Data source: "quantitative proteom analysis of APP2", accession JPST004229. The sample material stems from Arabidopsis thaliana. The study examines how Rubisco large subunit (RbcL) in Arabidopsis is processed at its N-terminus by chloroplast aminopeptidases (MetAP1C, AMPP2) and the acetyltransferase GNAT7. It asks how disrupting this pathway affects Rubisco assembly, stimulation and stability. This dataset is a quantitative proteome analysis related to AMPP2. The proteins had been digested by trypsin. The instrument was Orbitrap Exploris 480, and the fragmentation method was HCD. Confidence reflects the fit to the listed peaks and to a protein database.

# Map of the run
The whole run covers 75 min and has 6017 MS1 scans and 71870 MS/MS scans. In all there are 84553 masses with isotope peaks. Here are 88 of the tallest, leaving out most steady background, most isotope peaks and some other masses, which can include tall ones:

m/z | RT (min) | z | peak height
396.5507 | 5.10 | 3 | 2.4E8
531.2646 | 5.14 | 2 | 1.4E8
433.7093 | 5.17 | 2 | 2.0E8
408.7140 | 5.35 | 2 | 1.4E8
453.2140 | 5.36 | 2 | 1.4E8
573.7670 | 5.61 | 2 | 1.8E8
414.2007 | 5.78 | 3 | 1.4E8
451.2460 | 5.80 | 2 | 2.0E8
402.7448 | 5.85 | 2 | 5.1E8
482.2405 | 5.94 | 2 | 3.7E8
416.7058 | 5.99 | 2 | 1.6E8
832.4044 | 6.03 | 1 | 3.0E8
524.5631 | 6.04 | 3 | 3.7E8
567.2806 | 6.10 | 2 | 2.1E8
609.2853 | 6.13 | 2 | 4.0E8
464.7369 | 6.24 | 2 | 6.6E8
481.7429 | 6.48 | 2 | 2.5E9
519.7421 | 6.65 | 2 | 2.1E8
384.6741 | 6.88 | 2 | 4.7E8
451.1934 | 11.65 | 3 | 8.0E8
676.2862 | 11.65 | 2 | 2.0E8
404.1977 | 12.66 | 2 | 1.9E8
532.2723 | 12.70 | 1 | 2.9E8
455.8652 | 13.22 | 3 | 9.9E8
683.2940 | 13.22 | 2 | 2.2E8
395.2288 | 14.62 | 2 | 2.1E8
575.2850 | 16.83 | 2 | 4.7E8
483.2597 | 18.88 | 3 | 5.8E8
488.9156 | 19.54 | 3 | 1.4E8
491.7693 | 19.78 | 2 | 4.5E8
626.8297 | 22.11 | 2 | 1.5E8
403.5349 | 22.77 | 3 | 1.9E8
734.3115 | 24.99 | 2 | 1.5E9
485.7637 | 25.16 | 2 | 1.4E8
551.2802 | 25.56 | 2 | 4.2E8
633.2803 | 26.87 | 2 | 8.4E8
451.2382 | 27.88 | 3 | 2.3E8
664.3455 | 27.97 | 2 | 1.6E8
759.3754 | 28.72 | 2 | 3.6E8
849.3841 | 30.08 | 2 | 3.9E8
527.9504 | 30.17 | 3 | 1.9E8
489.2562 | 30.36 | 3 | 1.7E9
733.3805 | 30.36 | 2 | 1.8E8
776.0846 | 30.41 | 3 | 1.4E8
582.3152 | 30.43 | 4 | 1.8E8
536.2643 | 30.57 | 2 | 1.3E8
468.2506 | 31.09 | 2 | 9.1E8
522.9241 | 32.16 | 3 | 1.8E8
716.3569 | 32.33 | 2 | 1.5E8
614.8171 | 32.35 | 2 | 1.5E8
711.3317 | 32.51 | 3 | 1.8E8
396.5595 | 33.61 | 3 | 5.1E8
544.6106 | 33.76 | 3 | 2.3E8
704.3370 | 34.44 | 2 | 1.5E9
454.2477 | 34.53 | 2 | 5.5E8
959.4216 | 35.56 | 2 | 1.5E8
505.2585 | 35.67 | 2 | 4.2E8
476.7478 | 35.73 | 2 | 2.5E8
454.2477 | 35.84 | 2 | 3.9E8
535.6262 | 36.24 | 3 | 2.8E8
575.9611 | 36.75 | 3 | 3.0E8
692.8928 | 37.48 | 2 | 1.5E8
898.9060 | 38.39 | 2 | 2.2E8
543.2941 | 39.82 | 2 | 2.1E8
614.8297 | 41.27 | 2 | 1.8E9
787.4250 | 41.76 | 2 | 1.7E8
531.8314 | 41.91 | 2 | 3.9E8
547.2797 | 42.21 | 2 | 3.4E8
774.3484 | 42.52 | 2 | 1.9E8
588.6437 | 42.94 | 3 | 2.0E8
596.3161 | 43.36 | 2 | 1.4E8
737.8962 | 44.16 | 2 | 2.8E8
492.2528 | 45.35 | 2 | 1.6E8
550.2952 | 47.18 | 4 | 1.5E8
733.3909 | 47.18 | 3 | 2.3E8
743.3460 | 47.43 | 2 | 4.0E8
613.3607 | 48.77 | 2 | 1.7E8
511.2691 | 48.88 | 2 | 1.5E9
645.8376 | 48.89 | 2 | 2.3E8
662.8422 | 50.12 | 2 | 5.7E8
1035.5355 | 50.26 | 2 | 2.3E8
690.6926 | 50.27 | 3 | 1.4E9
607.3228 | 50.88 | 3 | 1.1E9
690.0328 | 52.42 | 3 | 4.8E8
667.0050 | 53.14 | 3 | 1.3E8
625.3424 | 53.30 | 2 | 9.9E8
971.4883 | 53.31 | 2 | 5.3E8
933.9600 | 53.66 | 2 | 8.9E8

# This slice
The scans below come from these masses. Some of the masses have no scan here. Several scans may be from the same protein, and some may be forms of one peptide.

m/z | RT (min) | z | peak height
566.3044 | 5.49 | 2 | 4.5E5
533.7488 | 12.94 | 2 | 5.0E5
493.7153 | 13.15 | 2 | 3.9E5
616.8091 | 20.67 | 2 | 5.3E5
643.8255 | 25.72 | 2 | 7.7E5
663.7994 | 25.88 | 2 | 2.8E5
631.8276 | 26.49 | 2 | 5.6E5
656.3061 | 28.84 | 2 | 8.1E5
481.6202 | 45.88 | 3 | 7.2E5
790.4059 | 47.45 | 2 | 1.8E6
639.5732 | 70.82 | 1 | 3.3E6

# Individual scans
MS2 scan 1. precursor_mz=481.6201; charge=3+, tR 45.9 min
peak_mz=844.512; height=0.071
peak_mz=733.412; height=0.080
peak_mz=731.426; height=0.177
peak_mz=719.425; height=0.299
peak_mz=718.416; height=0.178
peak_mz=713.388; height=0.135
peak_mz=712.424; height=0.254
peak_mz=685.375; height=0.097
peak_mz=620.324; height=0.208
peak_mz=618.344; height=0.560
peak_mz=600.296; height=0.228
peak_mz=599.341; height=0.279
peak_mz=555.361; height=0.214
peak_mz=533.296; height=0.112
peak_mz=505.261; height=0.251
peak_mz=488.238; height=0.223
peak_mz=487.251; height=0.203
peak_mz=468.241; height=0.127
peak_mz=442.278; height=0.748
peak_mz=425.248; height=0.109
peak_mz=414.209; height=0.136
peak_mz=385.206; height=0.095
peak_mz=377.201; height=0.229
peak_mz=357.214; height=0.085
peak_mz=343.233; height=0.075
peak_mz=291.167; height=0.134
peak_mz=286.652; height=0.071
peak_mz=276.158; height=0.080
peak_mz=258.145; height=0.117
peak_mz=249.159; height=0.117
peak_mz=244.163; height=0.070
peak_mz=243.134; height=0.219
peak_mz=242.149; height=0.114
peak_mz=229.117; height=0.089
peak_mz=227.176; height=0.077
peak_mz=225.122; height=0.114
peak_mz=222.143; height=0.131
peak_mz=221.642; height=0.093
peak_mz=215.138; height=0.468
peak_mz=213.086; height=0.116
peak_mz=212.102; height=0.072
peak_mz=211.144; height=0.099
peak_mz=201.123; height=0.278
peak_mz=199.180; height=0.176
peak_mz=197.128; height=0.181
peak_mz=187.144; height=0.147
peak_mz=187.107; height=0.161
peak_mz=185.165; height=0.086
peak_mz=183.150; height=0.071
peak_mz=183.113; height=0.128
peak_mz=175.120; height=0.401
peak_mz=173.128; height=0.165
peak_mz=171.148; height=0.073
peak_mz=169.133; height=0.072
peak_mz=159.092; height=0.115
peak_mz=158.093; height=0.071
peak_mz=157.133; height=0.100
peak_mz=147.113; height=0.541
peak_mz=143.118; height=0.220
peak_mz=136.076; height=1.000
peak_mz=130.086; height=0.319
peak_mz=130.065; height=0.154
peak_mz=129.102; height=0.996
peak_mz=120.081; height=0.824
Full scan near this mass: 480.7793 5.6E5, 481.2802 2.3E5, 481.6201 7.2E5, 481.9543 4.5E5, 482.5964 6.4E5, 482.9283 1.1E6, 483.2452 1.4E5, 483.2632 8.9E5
Ranked matches:
  LKDLELLLQTEK, probability 99%
Source protein: WIT1/2 N-terminal helical bundle domain-containing protein (AXX17_At2g28560, A0A178VW20)
Fragment matches: 129.102 y1-H2O, 130.086 y1-NH3, 147.113 y1, 258.145 y2-H2O, 276.158 y2, 291.167 b5-H2O++, 357.214 b3, 377.201 y3, 487.251 y4-H2O, 488.238 y4-NH3, 505.261 y4, 599.341 b5, 618.344 y5, 712.424 b6, 731.426 y6, 844.512 y7

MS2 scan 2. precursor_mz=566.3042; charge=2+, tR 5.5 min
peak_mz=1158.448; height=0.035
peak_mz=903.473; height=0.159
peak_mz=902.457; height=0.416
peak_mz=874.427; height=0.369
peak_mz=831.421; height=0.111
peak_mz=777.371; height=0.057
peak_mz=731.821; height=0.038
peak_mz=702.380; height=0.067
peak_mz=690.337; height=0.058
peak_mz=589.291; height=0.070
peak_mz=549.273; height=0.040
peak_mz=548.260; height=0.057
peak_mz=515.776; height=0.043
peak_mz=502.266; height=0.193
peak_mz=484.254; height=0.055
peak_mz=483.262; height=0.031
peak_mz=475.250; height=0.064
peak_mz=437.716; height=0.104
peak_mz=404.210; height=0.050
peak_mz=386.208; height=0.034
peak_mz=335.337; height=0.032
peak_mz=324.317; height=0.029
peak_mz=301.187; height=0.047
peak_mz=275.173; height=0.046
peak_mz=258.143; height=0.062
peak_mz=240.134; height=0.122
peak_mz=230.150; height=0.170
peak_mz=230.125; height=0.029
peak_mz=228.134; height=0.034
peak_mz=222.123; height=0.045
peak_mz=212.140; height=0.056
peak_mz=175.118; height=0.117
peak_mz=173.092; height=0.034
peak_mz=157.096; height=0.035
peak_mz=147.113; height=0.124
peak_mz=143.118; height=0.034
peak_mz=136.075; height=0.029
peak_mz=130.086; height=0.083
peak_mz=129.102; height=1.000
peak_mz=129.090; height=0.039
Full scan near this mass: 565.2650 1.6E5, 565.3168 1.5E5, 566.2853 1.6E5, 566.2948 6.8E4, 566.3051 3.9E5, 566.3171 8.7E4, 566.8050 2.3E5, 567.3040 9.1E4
Ranked matches:
  TKAELNAEQK, probability 99%
Source protein: Probable methyltransferase PMT14 (At4g18030, Q94EJ6)
Fragment matches: 129.102 y1-H2O, 130.086 y1-NH3, 147.113 y1, 212.140 b2-H2O, 230.150 b2, 258.143 y2-NH3, 275.173 y2, 301.187 b3, 386.208 y3-H2O, 404.210 y3, 475.250 y4, 515.776 y9++, 589.291 y5, 702.380 y6, 831.421 y7, 902.457 y8

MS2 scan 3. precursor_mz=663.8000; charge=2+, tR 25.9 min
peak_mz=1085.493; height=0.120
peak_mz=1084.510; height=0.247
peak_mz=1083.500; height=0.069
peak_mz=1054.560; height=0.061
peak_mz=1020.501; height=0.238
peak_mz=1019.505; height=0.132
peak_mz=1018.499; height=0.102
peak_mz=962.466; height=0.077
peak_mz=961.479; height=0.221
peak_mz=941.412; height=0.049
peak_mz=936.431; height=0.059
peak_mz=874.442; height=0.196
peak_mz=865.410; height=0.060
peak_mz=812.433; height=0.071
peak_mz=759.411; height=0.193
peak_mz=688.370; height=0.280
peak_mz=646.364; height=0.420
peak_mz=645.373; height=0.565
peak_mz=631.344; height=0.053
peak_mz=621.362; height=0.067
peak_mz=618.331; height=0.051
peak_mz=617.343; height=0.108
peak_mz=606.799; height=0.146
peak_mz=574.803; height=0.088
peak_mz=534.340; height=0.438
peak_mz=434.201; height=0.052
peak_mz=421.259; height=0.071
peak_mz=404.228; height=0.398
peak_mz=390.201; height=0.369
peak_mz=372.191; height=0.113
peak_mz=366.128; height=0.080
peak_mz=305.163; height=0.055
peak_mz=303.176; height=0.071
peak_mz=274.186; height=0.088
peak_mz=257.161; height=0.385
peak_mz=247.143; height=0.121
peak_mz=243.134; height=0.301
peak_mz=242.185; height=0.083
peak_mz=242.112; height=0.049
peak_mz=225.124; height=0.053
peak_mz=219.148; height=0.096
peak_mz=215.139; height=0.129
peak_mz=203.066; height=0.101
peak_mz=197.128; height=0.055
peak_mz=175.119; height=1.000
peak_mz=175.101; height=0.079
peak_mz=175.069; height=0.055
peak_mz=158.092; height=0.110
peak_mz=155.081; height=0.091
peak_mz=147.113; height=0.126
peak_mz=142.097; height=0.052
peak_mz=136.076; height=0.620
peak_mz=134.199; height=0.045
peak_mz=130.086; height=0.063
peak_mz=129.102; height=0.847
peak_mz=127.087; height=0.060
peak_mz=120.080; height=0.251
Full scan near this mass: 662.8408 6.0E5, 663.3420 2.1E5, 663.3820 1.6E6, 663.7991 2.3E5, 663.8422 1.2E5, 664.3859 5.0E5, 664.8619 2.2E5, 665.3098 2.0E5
Ranked matches:
  SDYSDAANSIGAR, probability 99%
Source protein: Arogenate dehydrogenase 2, chloroplastic (TYRAAT2, Q9LMR3)
Fragment matches: 136.076 immonium Y, 158.092 y1-NH3, 175.069 a2, 175.119 y1, 203.066 b2, 303.176 y3, 366.128 b3, 372.191 internal NSIG, 617.343 y6, 688.370 y7, 759.411 y8, 874.442 y9, 961.479 y10

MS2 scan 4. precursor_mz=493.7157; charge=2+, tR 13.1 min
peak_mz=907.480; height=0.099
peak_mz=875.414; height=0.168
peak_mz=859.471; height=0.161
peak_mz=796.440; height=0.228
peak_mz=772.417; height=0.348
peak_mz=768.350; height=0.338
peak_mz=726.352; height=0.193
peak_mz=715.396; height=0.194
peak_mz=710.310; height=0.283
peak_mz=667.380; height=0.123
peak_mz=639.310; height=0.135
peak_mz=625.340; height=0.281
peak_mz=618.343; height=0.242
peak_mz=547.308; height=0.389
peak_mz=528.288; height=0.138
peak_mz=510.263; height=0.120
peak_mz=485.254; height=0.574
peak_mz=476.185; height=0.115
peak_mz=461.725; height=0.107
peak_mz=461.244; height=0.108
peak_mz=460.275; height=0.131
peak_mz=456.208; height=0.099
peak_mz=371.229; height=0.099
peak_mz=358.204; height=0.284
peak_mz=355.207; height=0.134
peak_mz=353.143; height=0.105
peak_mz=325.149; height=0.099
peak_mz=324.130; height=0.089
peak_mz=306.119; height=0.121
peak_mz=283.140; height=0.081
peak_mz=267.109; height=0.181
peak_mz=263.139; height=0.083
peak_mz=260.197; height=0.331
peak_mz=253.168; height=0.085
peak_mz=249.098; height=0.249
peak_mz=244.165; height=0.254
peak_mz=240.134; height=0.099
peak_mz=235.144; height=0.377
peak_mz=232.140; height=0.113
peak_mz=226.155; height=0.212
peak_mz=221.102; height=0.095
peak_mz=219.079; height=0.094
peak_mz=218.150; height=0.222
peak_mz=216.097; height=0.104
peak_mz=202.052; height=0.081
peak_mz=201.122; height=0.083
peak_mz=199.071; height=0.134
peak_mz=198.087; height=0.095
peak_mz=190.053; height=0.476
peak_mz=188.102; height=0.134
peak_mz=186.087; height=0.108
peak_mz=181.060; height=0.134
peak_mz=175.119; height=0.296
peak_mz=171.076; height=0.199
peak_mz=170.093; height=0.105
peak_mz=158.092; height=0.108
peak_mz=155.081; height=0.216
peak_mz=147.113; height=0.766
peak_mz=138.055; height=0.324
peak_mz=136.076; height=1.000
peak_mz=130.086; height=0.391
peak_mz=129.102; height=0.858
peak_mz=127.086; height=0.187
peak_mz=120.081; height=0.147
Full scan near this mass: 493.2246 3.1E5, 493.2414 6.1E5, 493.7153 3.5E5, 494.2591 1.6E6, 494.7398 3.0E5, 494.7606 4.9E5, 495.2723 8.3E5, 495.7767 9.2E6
Ranked matches:
  AM[+15.9949]EEFTSR, probability 90%
Source protein: WIT1/2 N-terminal helical bundle domain-containing protein (AXX17_At2g28560, A0A178VW20)
Fragment matches: 120.081 immonium F, 155.081 b2-CH4SO, 158.092 y1-NH3, 175.119 y1, 219.079 b2, 510.263 y4, 639.310 y5, 768.350 y6

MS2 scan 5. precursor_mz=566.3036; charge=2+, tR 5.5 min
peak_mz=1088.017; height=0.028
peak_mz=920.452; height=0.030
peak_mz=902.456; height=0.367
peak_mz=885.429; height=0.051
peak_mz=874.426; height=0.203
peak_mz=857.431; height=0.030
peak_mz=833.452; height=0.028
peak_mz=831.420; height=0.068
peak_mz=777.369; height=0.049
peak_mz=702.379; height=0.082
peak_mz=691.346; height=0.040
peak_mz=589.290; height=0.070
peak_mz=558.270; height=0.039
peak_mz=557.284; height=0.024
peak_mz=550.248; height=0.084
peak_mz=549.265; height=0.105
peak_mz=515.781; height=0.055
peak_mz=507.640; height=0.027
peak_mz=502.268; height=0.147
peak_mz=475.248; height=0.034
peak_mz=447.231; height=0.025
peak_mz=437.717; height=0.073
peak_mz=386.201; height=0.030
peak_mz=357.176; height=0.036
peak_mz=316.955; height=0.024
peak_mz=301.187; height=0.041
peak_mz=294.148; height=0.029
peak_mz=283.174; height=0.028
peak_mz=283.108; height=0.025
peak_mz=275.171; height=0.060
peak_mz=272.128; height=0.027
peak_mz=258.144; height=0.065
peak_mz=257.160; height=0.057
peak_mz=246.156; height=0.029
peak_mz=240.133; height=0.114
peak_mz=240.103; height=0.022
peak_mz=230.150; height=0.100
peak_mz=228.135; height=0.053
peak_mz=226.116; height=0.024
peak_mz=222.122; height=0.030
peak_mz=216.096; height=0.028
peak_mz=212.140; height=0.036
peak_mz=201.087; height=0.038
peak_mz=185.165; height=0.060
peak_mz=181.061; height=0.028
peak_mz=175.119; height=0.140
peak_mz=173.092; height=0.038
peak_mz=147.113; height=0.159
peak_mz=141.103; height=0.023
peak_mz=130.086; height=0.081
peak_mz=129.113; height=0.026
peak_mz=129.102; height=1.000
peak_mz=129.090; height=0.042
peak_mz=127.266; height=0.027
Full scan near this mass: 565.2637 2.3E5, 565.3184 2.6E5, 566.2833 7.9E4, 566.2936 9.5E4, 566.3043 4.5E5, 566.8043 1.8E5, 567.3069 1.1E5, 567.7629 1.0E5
Same precursor as scan 2 and at about the same time. The peaks in common include scan 2's y1, y2, y4, y5, y6, y7, y8 and y9++.
Ranked matches:
  TKAELNAEQK, probability 99%
Source protein: Probable methyltransferase PMT14 (At4g18030, Q94EJ6)
Fragment matches: 129.102 y1-H2O, 130.086 y1-NH3, 147.113 y1, 212.140 b2-H2O, 230.150 b2, 257.160 y2-H2O, 258.144 y2-NH3, 275.171 y2, 283.174 b3-H2O, 301.187 b3, 357.176 internal ELN, 386.201 y3-H2O, 475.248 y4, 515.781 y9++, 589.290 y5, 702.379 y6, 831.420 y7, 857.431 b8, 885.429 y8-NH3, 902.456 y8

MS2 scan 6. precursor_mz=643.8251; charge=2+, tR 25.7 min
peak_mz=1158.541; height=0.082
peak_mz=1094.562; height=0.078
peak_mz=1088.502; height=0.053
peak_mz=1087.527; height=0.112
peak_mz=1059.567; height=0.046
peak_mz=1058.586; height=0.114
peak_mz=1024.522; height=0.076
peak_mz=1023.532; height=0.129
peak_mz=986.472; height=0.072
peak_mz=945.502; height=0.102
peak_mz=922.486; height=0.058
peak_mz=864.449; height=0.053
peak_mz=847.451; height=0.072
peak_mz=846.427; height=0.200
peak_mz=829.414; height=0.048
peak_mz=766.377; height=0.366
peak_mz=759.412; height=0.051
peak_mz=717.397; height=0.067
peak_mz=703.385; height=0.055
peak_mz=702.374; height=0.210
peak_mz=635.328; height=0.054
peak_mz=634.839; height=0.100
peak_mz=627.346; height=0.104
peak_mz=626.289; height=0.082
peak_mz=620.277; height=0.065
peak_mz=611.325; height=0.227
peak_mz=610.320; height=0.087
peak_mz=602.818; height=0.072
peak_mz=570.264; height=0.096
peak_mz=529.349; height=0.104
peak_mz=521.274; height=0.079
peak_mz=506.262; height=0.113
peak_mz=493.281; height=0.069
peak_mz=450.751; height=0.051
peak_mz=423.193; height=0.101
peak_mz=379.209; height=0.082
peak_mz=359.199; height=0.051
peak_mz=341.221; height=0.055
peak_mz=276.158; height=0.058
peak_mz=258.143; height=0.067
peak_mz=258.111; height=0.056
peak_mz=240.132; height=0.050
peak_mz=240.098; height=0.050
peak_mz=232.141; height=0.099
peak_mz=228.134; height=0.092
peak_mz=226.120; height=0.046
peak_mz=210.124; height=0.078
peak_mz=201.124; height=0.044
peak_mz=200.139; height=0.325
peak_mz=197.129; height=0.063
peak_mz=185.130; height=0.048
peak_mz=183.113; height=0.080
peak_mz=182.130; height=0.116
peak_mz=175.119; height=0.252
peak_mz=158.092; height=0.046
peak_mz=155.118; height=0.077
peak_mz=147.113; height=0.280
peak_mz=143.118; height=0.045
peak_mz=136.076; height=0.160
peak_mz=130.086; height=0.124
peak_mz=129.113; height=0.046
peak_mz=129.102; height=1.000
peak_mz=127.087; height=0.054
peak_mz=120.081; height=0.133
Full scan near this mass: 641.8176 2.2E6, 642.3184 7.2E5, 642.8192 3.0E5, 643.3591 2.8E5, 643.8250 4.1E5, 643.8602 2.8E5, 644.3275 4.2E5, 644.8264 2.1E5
Ranked matches:
  KATGYPVFM[+15.9949]EK, probability 99%
Source protein: Protein DJ-1 homolog A (DJ1A, Q9FPF0)
Fragment matches: 120.081 immonium F, 129.102 y1-H2O, 130.086 y1-NH3, 136.076 immonium Y, 147.113 y1, 182.130 b2-H2O, 183.113 b2-NH3, 200.139 b2, 258.143 y2-H2O, 276.158 y2, 359.199 b7++, 423.193 y3, 493.281 a5, 506.262 y4-CH4SO, 521.274 b5, 570.264 y4, 620.277 internal PVFM[+15.9949]E, 717.397 b7, 766.377 y6, 847.451 b8-NH3, 864.449 b8, 986.472 y8, 1087.527 y9, 1094.562 y10-CH4SO, 1158.541 y10

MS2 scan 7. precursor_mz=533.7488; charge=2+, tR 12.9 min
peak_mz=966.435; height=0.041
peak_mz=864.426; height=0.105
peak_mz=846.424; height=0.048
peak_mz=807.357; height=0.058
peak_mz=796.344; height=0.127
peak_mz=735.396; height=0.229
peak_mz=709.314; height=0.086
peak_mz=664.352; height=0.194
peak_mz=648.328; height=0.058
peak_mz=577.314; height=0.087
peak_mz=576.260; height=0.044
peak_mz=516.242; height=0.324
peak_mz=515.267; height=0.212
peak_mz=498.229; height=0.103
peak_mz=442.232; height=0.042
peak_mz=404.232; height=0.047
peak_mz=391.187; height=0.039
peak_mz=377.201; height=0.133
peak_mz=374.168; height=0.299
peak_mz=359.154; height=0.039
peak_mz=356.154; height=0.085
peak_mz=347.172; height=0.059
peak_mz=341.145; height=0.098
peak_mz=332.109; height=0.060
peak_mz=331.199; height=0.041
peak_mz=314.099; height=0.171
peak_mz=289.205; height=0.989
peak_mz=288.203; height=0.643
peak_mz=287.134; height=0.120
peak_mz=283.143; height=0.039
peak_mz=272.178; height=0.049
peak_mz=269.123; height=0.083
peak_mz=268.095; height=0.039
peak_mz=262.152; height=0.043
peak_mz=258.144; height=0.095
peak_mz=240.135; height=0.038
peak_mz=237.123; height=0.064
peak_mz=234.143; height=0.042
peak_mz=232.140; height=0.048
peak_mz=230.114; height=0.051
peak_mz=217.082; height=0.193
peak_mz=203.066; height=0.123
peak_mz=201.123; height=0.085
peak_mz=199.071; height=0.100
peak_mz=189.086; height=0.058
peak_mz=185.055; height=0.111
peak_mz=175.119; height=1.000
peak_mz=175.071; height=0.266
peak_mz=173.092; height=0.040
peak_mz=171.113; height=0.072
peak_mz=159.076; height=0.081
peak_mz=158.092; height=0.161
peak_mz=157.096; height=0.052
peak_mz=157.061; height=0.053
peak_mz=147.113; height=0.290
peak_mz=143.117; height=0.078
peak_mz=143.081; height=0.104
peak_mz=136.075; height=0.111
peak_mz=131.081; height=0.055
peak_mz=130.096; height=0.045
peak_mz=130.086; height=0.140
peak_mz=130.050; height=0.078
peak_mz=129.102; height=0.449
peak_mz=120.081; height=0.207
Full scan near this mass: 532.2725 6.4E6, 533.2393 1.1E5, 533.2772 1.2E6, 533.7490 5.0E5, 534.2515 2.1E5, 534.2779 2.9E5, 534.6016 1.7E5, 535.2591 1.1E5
Ranked matches:
  DSEASSLTEK, probability 99%
Source protein: WIT1/2 N-terminal helical bundle domain-containing protein (AXX17_At2g28560, A0A178VW20)
Fragment matches: 129.102 y1-H2O, 130.086 y1-NH3, 147.113 y1, 175.071 a2, 185.055 b2-H2O, 203.066 b2, 258.144 y2-H2O, 314.099 b3-H2O, 332.109 b3, 377.201 y3, 577.314 y5, 664.352 y6, 735.396 y7, 846.424 y8-H2O, 864.426 y8

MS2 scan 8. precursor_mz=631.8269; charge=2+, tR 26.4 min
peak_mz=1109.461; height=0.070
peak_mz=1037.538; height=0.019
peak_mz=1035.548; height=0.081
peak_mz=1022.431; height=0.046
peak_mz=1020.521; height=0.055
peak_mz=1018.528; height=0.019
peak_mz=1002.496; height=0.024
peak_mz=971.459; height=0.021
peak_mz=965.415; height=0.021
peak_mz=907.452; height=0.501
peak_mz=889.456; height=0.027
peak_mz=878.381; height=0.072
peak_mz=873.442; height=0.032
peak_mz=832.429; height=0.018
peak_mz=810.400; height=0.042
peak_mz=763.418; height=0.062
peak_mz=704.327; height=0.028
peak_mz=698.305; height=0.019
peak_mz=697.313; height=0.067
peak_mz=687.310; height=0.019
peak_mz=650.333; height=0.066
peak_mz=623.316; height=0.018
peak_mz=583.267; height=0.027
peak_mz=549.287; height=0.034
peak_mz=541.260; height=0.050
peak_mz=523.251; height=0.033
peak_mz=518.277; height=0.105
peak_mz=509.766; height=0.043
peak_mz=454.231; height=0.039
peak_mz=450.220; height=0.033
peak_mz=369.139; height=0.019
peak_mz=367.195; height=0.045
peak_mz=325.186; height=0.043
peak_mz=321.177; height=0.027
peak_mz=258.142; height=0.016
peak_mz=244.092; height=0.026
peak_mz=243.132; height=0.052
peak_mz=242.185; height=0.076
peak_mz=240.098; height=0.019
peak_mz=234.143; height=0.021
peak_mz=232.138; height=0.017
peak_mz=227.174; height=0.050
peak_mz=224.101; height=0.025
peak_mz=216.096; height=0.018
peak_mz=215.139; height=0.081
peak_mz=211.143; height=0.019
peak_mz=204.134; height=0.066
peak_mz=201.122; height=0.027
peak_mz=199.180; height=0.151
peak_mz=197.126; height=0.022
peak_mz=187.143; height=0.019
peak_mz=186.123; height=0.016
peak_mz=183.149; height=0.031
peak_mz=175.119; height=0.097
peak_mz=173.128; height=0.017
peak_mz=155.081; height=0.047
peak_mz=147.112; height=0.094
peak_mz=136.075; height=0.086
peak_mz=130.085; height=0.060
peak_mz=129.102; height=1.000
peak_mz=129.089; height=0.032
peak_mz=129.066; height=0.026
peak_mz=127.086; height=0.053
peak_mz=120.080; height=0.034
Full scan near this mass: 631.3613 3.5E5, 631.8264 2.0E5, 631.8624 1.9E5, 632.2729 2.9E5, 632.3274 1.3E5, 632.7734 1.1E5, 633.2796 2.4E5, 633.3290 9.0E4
Ranked matches:
  LEEQLTVESSK, probability 99%
Source protein: WIT1/2 N-terminal helical bundle domain-containing protein (AXX17_At2g28560, A0A178VW20)
Fragment matches: 129.102 y1-H2O, 130.085 y1-NH3, 147.112 y1, 215.139 a2, 234.143 y2, 243.132 b2, 321.177 y3, 450.220 y4, 549.287 y5, 623.316 precursor-NH3++, 650.333 y6, 763.418 y7, 1002.496 y9-H2O, 1020.521 y9

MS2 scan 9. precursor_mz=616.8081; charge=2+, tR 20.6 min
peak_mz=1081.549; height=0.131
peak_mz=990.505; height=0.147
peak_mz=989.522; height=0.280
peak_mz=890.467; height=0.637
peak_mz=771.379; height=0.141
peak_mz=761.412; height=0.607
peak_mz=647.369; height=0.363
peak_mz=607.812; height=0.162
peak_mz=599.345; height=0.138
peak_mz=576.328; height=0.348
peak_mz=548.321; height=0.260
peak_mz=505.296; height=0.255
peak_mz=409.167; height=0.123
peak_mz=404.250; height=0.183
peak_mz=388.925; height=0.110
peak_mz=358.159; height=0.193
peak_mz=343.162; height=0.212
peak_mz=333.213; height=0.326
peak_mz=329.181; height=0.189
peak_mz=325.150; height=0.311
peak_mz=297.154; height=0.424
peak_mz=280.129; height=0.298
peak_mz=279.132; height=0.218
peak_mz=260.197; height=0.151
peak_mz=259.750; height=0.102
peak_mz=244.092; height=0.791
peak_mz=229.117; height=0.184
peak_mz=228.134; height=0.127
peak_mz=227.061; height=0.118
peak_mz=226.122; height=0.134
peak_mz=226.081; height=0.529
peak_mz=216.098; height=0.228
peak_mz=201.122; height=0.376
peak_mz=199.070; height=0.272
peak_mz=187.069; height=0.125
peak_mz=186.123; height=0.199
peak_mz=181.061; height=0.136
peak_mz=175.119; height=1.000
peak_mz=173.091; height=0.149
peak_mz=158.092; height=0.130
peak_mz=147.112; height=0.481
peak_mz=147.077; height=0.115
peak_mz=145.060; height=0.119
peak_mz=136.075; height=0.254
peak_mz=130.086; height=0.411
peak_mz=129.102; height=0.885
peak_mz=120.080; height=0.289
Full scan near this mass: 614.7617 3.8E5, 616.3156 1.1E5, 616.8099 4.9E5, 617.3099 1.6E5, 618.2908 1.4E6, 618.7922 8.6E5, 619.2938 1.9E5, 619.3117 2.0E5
Ranked matches:
  ENVENAATASVK, probability 99%
Source protein: WIT1/2 N-terminal helical bundle domain-containing protein (AXX17_At2g28560, A0A178VW20)
Fragment matches: 129.102 y1-H2O, 130.086 y1-NH3, 147.112 y1, 173.091 internal AT, 201.122 internal VE-CO, 216.098 a2, 226.081 b2-H2O, 229.117 internal VE, 244.092 b2, 325.150 b3-H2O, 333.213 y3, 343.162 b3, 404.250 y4, 505.296 y5, 576.328 y6, 647.369 y7, 761.412 y8, 989.522 y10

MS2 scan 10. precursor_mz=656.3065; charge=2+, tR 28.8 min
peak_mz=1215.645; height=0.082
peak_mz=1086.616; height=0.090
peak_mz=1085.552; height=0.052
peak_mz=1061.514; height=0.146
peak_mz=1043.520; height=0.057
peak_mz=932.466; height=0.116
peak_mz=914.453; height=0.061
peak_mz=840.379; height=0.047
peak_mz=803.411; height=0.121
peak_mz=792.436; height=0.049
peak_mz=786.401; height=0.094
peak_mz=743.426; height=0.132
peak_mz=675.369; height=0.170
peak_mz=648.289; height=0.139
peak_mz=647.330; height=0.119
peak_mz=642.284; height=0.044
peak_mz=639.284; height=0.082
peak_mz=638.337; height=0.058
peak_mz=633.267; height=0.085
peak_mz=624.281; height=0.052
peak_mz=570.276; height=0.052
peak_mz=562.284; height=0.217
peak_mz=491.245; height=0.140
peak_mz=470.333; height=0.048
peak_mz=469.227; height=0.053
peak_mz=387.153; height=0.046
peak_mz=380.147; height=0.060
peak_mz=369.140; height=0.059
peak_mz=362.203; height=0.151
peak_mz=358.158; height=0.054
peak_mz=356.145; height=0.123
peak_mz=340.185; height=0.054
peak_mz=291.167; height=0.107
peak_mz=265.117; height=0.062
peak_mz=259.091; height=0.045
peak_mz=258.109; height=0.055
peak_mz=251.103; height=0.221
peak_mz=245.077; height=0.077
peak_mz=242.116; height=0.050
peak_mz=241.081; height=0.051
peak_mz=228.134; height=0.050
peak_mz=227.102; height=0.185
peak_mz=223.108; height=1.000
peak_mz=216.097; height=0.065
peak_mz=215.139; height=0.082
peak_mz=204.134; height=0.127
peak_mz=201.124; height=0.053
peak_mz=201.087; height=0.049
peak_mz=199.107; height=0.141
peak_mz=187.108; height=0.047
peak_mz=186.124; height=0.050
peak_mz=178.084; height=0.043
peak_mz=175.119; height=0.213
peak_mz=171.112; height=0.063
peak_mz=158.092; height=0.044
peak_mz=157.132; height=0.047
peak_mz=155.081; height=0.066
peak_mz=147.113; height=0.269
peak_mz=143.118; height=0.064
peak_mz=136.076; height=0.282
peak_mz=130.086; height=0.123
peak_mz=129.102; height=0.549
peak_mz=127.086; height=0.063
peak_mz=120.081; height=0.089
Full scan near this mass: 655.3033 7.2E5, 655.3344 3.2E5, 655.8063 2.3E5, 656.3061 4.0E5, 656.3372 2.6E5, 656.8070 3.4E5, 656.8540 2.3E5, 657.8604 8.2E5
Ranked matches:
  SYEEQLAEASGK, probability 99%
Source protein: WIT1/2 N-terminal helical bundle domain-containing protein (AXX17_At2g28560, A0A178VW20)
Fragment matches: 129.102 y1-H2O, 130.086 y1-NH3, 136.076 immonium Y, 147.113 y1, 186.124 y2-H2O, 187.108 y2-NH3, 201.087 internal AE, 204.134 y2, 216.097 internal ASG, 223.108 a2, 241.081 internal EE-H2O, 251.103 b2, 258.109 internal EQ, 259.091 internal EE, 291.167 y3, 362.203 y4, 369.140 internal EEQ-H2O, 380.147 b3, 387.153 internal EEQ, 491.245 y5, 562.284 y6, 675.369 y7, 786.401 y8-NH3, 914.453 y9-H2O, 932.466 y9, 1061.514 y10

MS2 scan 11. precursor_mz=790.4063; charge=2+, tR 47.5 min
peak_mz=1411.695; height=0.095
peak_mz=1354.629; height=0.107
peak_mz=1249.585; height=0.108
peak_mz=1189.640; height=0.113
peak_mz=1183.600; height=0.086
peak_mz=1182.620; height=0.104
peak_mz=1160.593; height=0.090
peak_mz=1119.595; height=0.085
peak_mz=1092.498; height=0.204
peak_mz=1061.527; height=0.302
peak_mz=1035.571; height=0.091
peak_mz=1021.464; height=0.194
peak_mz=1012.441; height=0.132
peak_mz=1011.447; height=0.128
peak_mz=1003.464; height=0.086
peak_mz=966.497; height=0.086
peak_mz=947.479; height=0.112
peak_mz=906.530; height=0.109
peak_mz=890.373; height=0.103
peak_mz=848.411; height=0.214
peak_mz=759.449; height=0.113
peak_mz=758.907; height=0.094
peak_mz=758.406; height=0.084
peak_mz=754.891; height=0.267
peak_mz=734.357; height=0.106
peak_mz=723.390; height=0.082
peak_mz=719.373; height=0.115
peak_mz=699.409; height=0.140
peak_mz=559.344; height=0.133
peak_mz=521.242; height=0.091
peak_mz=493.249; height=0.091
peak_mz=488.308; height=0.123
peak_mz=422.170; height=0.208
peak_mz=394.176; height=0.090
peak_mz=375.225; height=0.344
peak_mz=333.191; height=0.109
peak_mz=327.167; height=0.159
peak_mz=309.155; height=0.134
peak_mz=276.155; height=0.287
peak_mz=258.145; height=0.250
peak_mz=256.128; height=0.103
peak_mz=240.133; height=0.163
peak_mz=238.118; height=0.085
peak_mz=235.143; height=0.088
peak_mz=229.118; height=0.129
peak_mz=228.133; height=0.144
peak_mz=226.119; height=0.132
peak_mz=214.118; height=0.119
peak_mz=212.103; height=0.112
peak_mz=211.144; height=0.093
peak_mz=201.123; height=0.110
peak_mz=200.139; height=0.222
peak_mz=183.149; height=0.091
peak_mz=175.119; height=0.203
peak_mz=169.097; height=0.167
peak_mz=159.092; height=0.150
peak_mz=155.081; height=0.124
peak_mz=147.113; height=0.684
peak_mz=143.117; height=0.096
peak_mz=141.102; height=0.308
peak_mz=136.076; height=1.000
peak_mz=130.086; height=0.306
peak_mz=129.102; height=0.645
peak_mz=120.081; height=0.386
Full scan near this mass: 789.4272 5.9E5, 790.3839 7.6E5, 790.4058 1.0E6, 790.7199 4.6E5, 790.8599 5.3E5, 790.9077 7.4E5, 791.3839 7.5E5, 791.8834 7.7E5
Ranked matches:
  APGTAM[+15.9949]EFSLAIVEK, probability 99%
Source protein: Protein DJ-1 homolog A (DJ1A, Q9FPF0)
Fragment matches: 120.081 immonium F, 129.102 y1-H2O, 130.086 y1-NH3, 141.102 a2, 147.113 y1, 155.081 internal PG, 169.097 b2, 201.123 internal SL, 226.119 b3, 229.118 internal VE, 238.118 internal PGT-H2O, 256.128 internal PGT, 258.145 y2-H2O, 276.155 y2, 309.155 b4-H2O, 327.167 b4, 375.225 y3, 488.308 y4, 559.344 y5, 754.891 y14++, 758.406 precursor-CH4SO++, 758.907 precursor-CH4SO++ isotope, 890.373 b9-H2O, 906.530 y8, 1003.464 b10-H2O, 1021.464 b10, 1035.571 y9, 1092.498 b11, 1189.640 y11-CH4SO

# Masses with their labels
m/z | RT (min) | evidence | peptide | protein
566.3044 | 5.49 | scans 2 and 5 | TKAELNAEQK | At4g18030
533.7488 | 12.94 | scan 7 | DSEASSLTEK | WIT1/2 N-terminal helical bundle domain-containing protein (A0A178VW20)
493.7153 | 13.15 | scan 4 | AM[+15.9949]EEFTSR | WIT1/2 N-terminal helical bundle domain-containing protein (A0A178VW20)
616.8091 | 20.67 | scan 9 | ENVENAATASVK | WIT1/2 N-terminal helical bundle domain-containing protein (A0A178VW20)
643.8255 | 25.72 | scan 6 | KATGYPVFM[+15.9949]EK | DJ1A
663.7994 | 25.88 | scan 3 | SDYSDAANSIGAR | TYRAAT2
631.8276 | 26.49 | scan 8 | LEEQLTVESSK | WIT1/2 N-terminal helical bundle domain-containing protein (A0A178VW20)
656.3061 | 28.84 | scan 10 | SYEEQLAEASGK | WIT1/2 N-terminal helical bundle domain-containing protein (A0A178VW20)
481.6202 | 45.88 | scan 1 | LKDLELLLQTEK | WIT1/2 N-terminal helical bundle domain-containing protein (A0A178VW20)
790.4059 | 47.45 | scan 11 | APGTAM[+15.9949]EFSLAIVEK | DJ1A
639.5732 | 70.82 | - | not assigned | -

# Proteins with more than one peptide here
- Scans 1, 4, 7, 8, 9 and 10: 6 peptides of WIT1/2 N-terminal helical bundle domain-containing protein (AXX17_At2g28560, A0A178VW20). These scans cover residues 629-640, 811-828, 838-849, 1099-1109 and 1150-1161 of its 1333 residues.
- Scans 6 and 11: 2 peptides of Protein DJ-1 homolog A (DJ1A, Q9FPF0). These scans cover residues 124-134 and 362-376 of its 392 residues.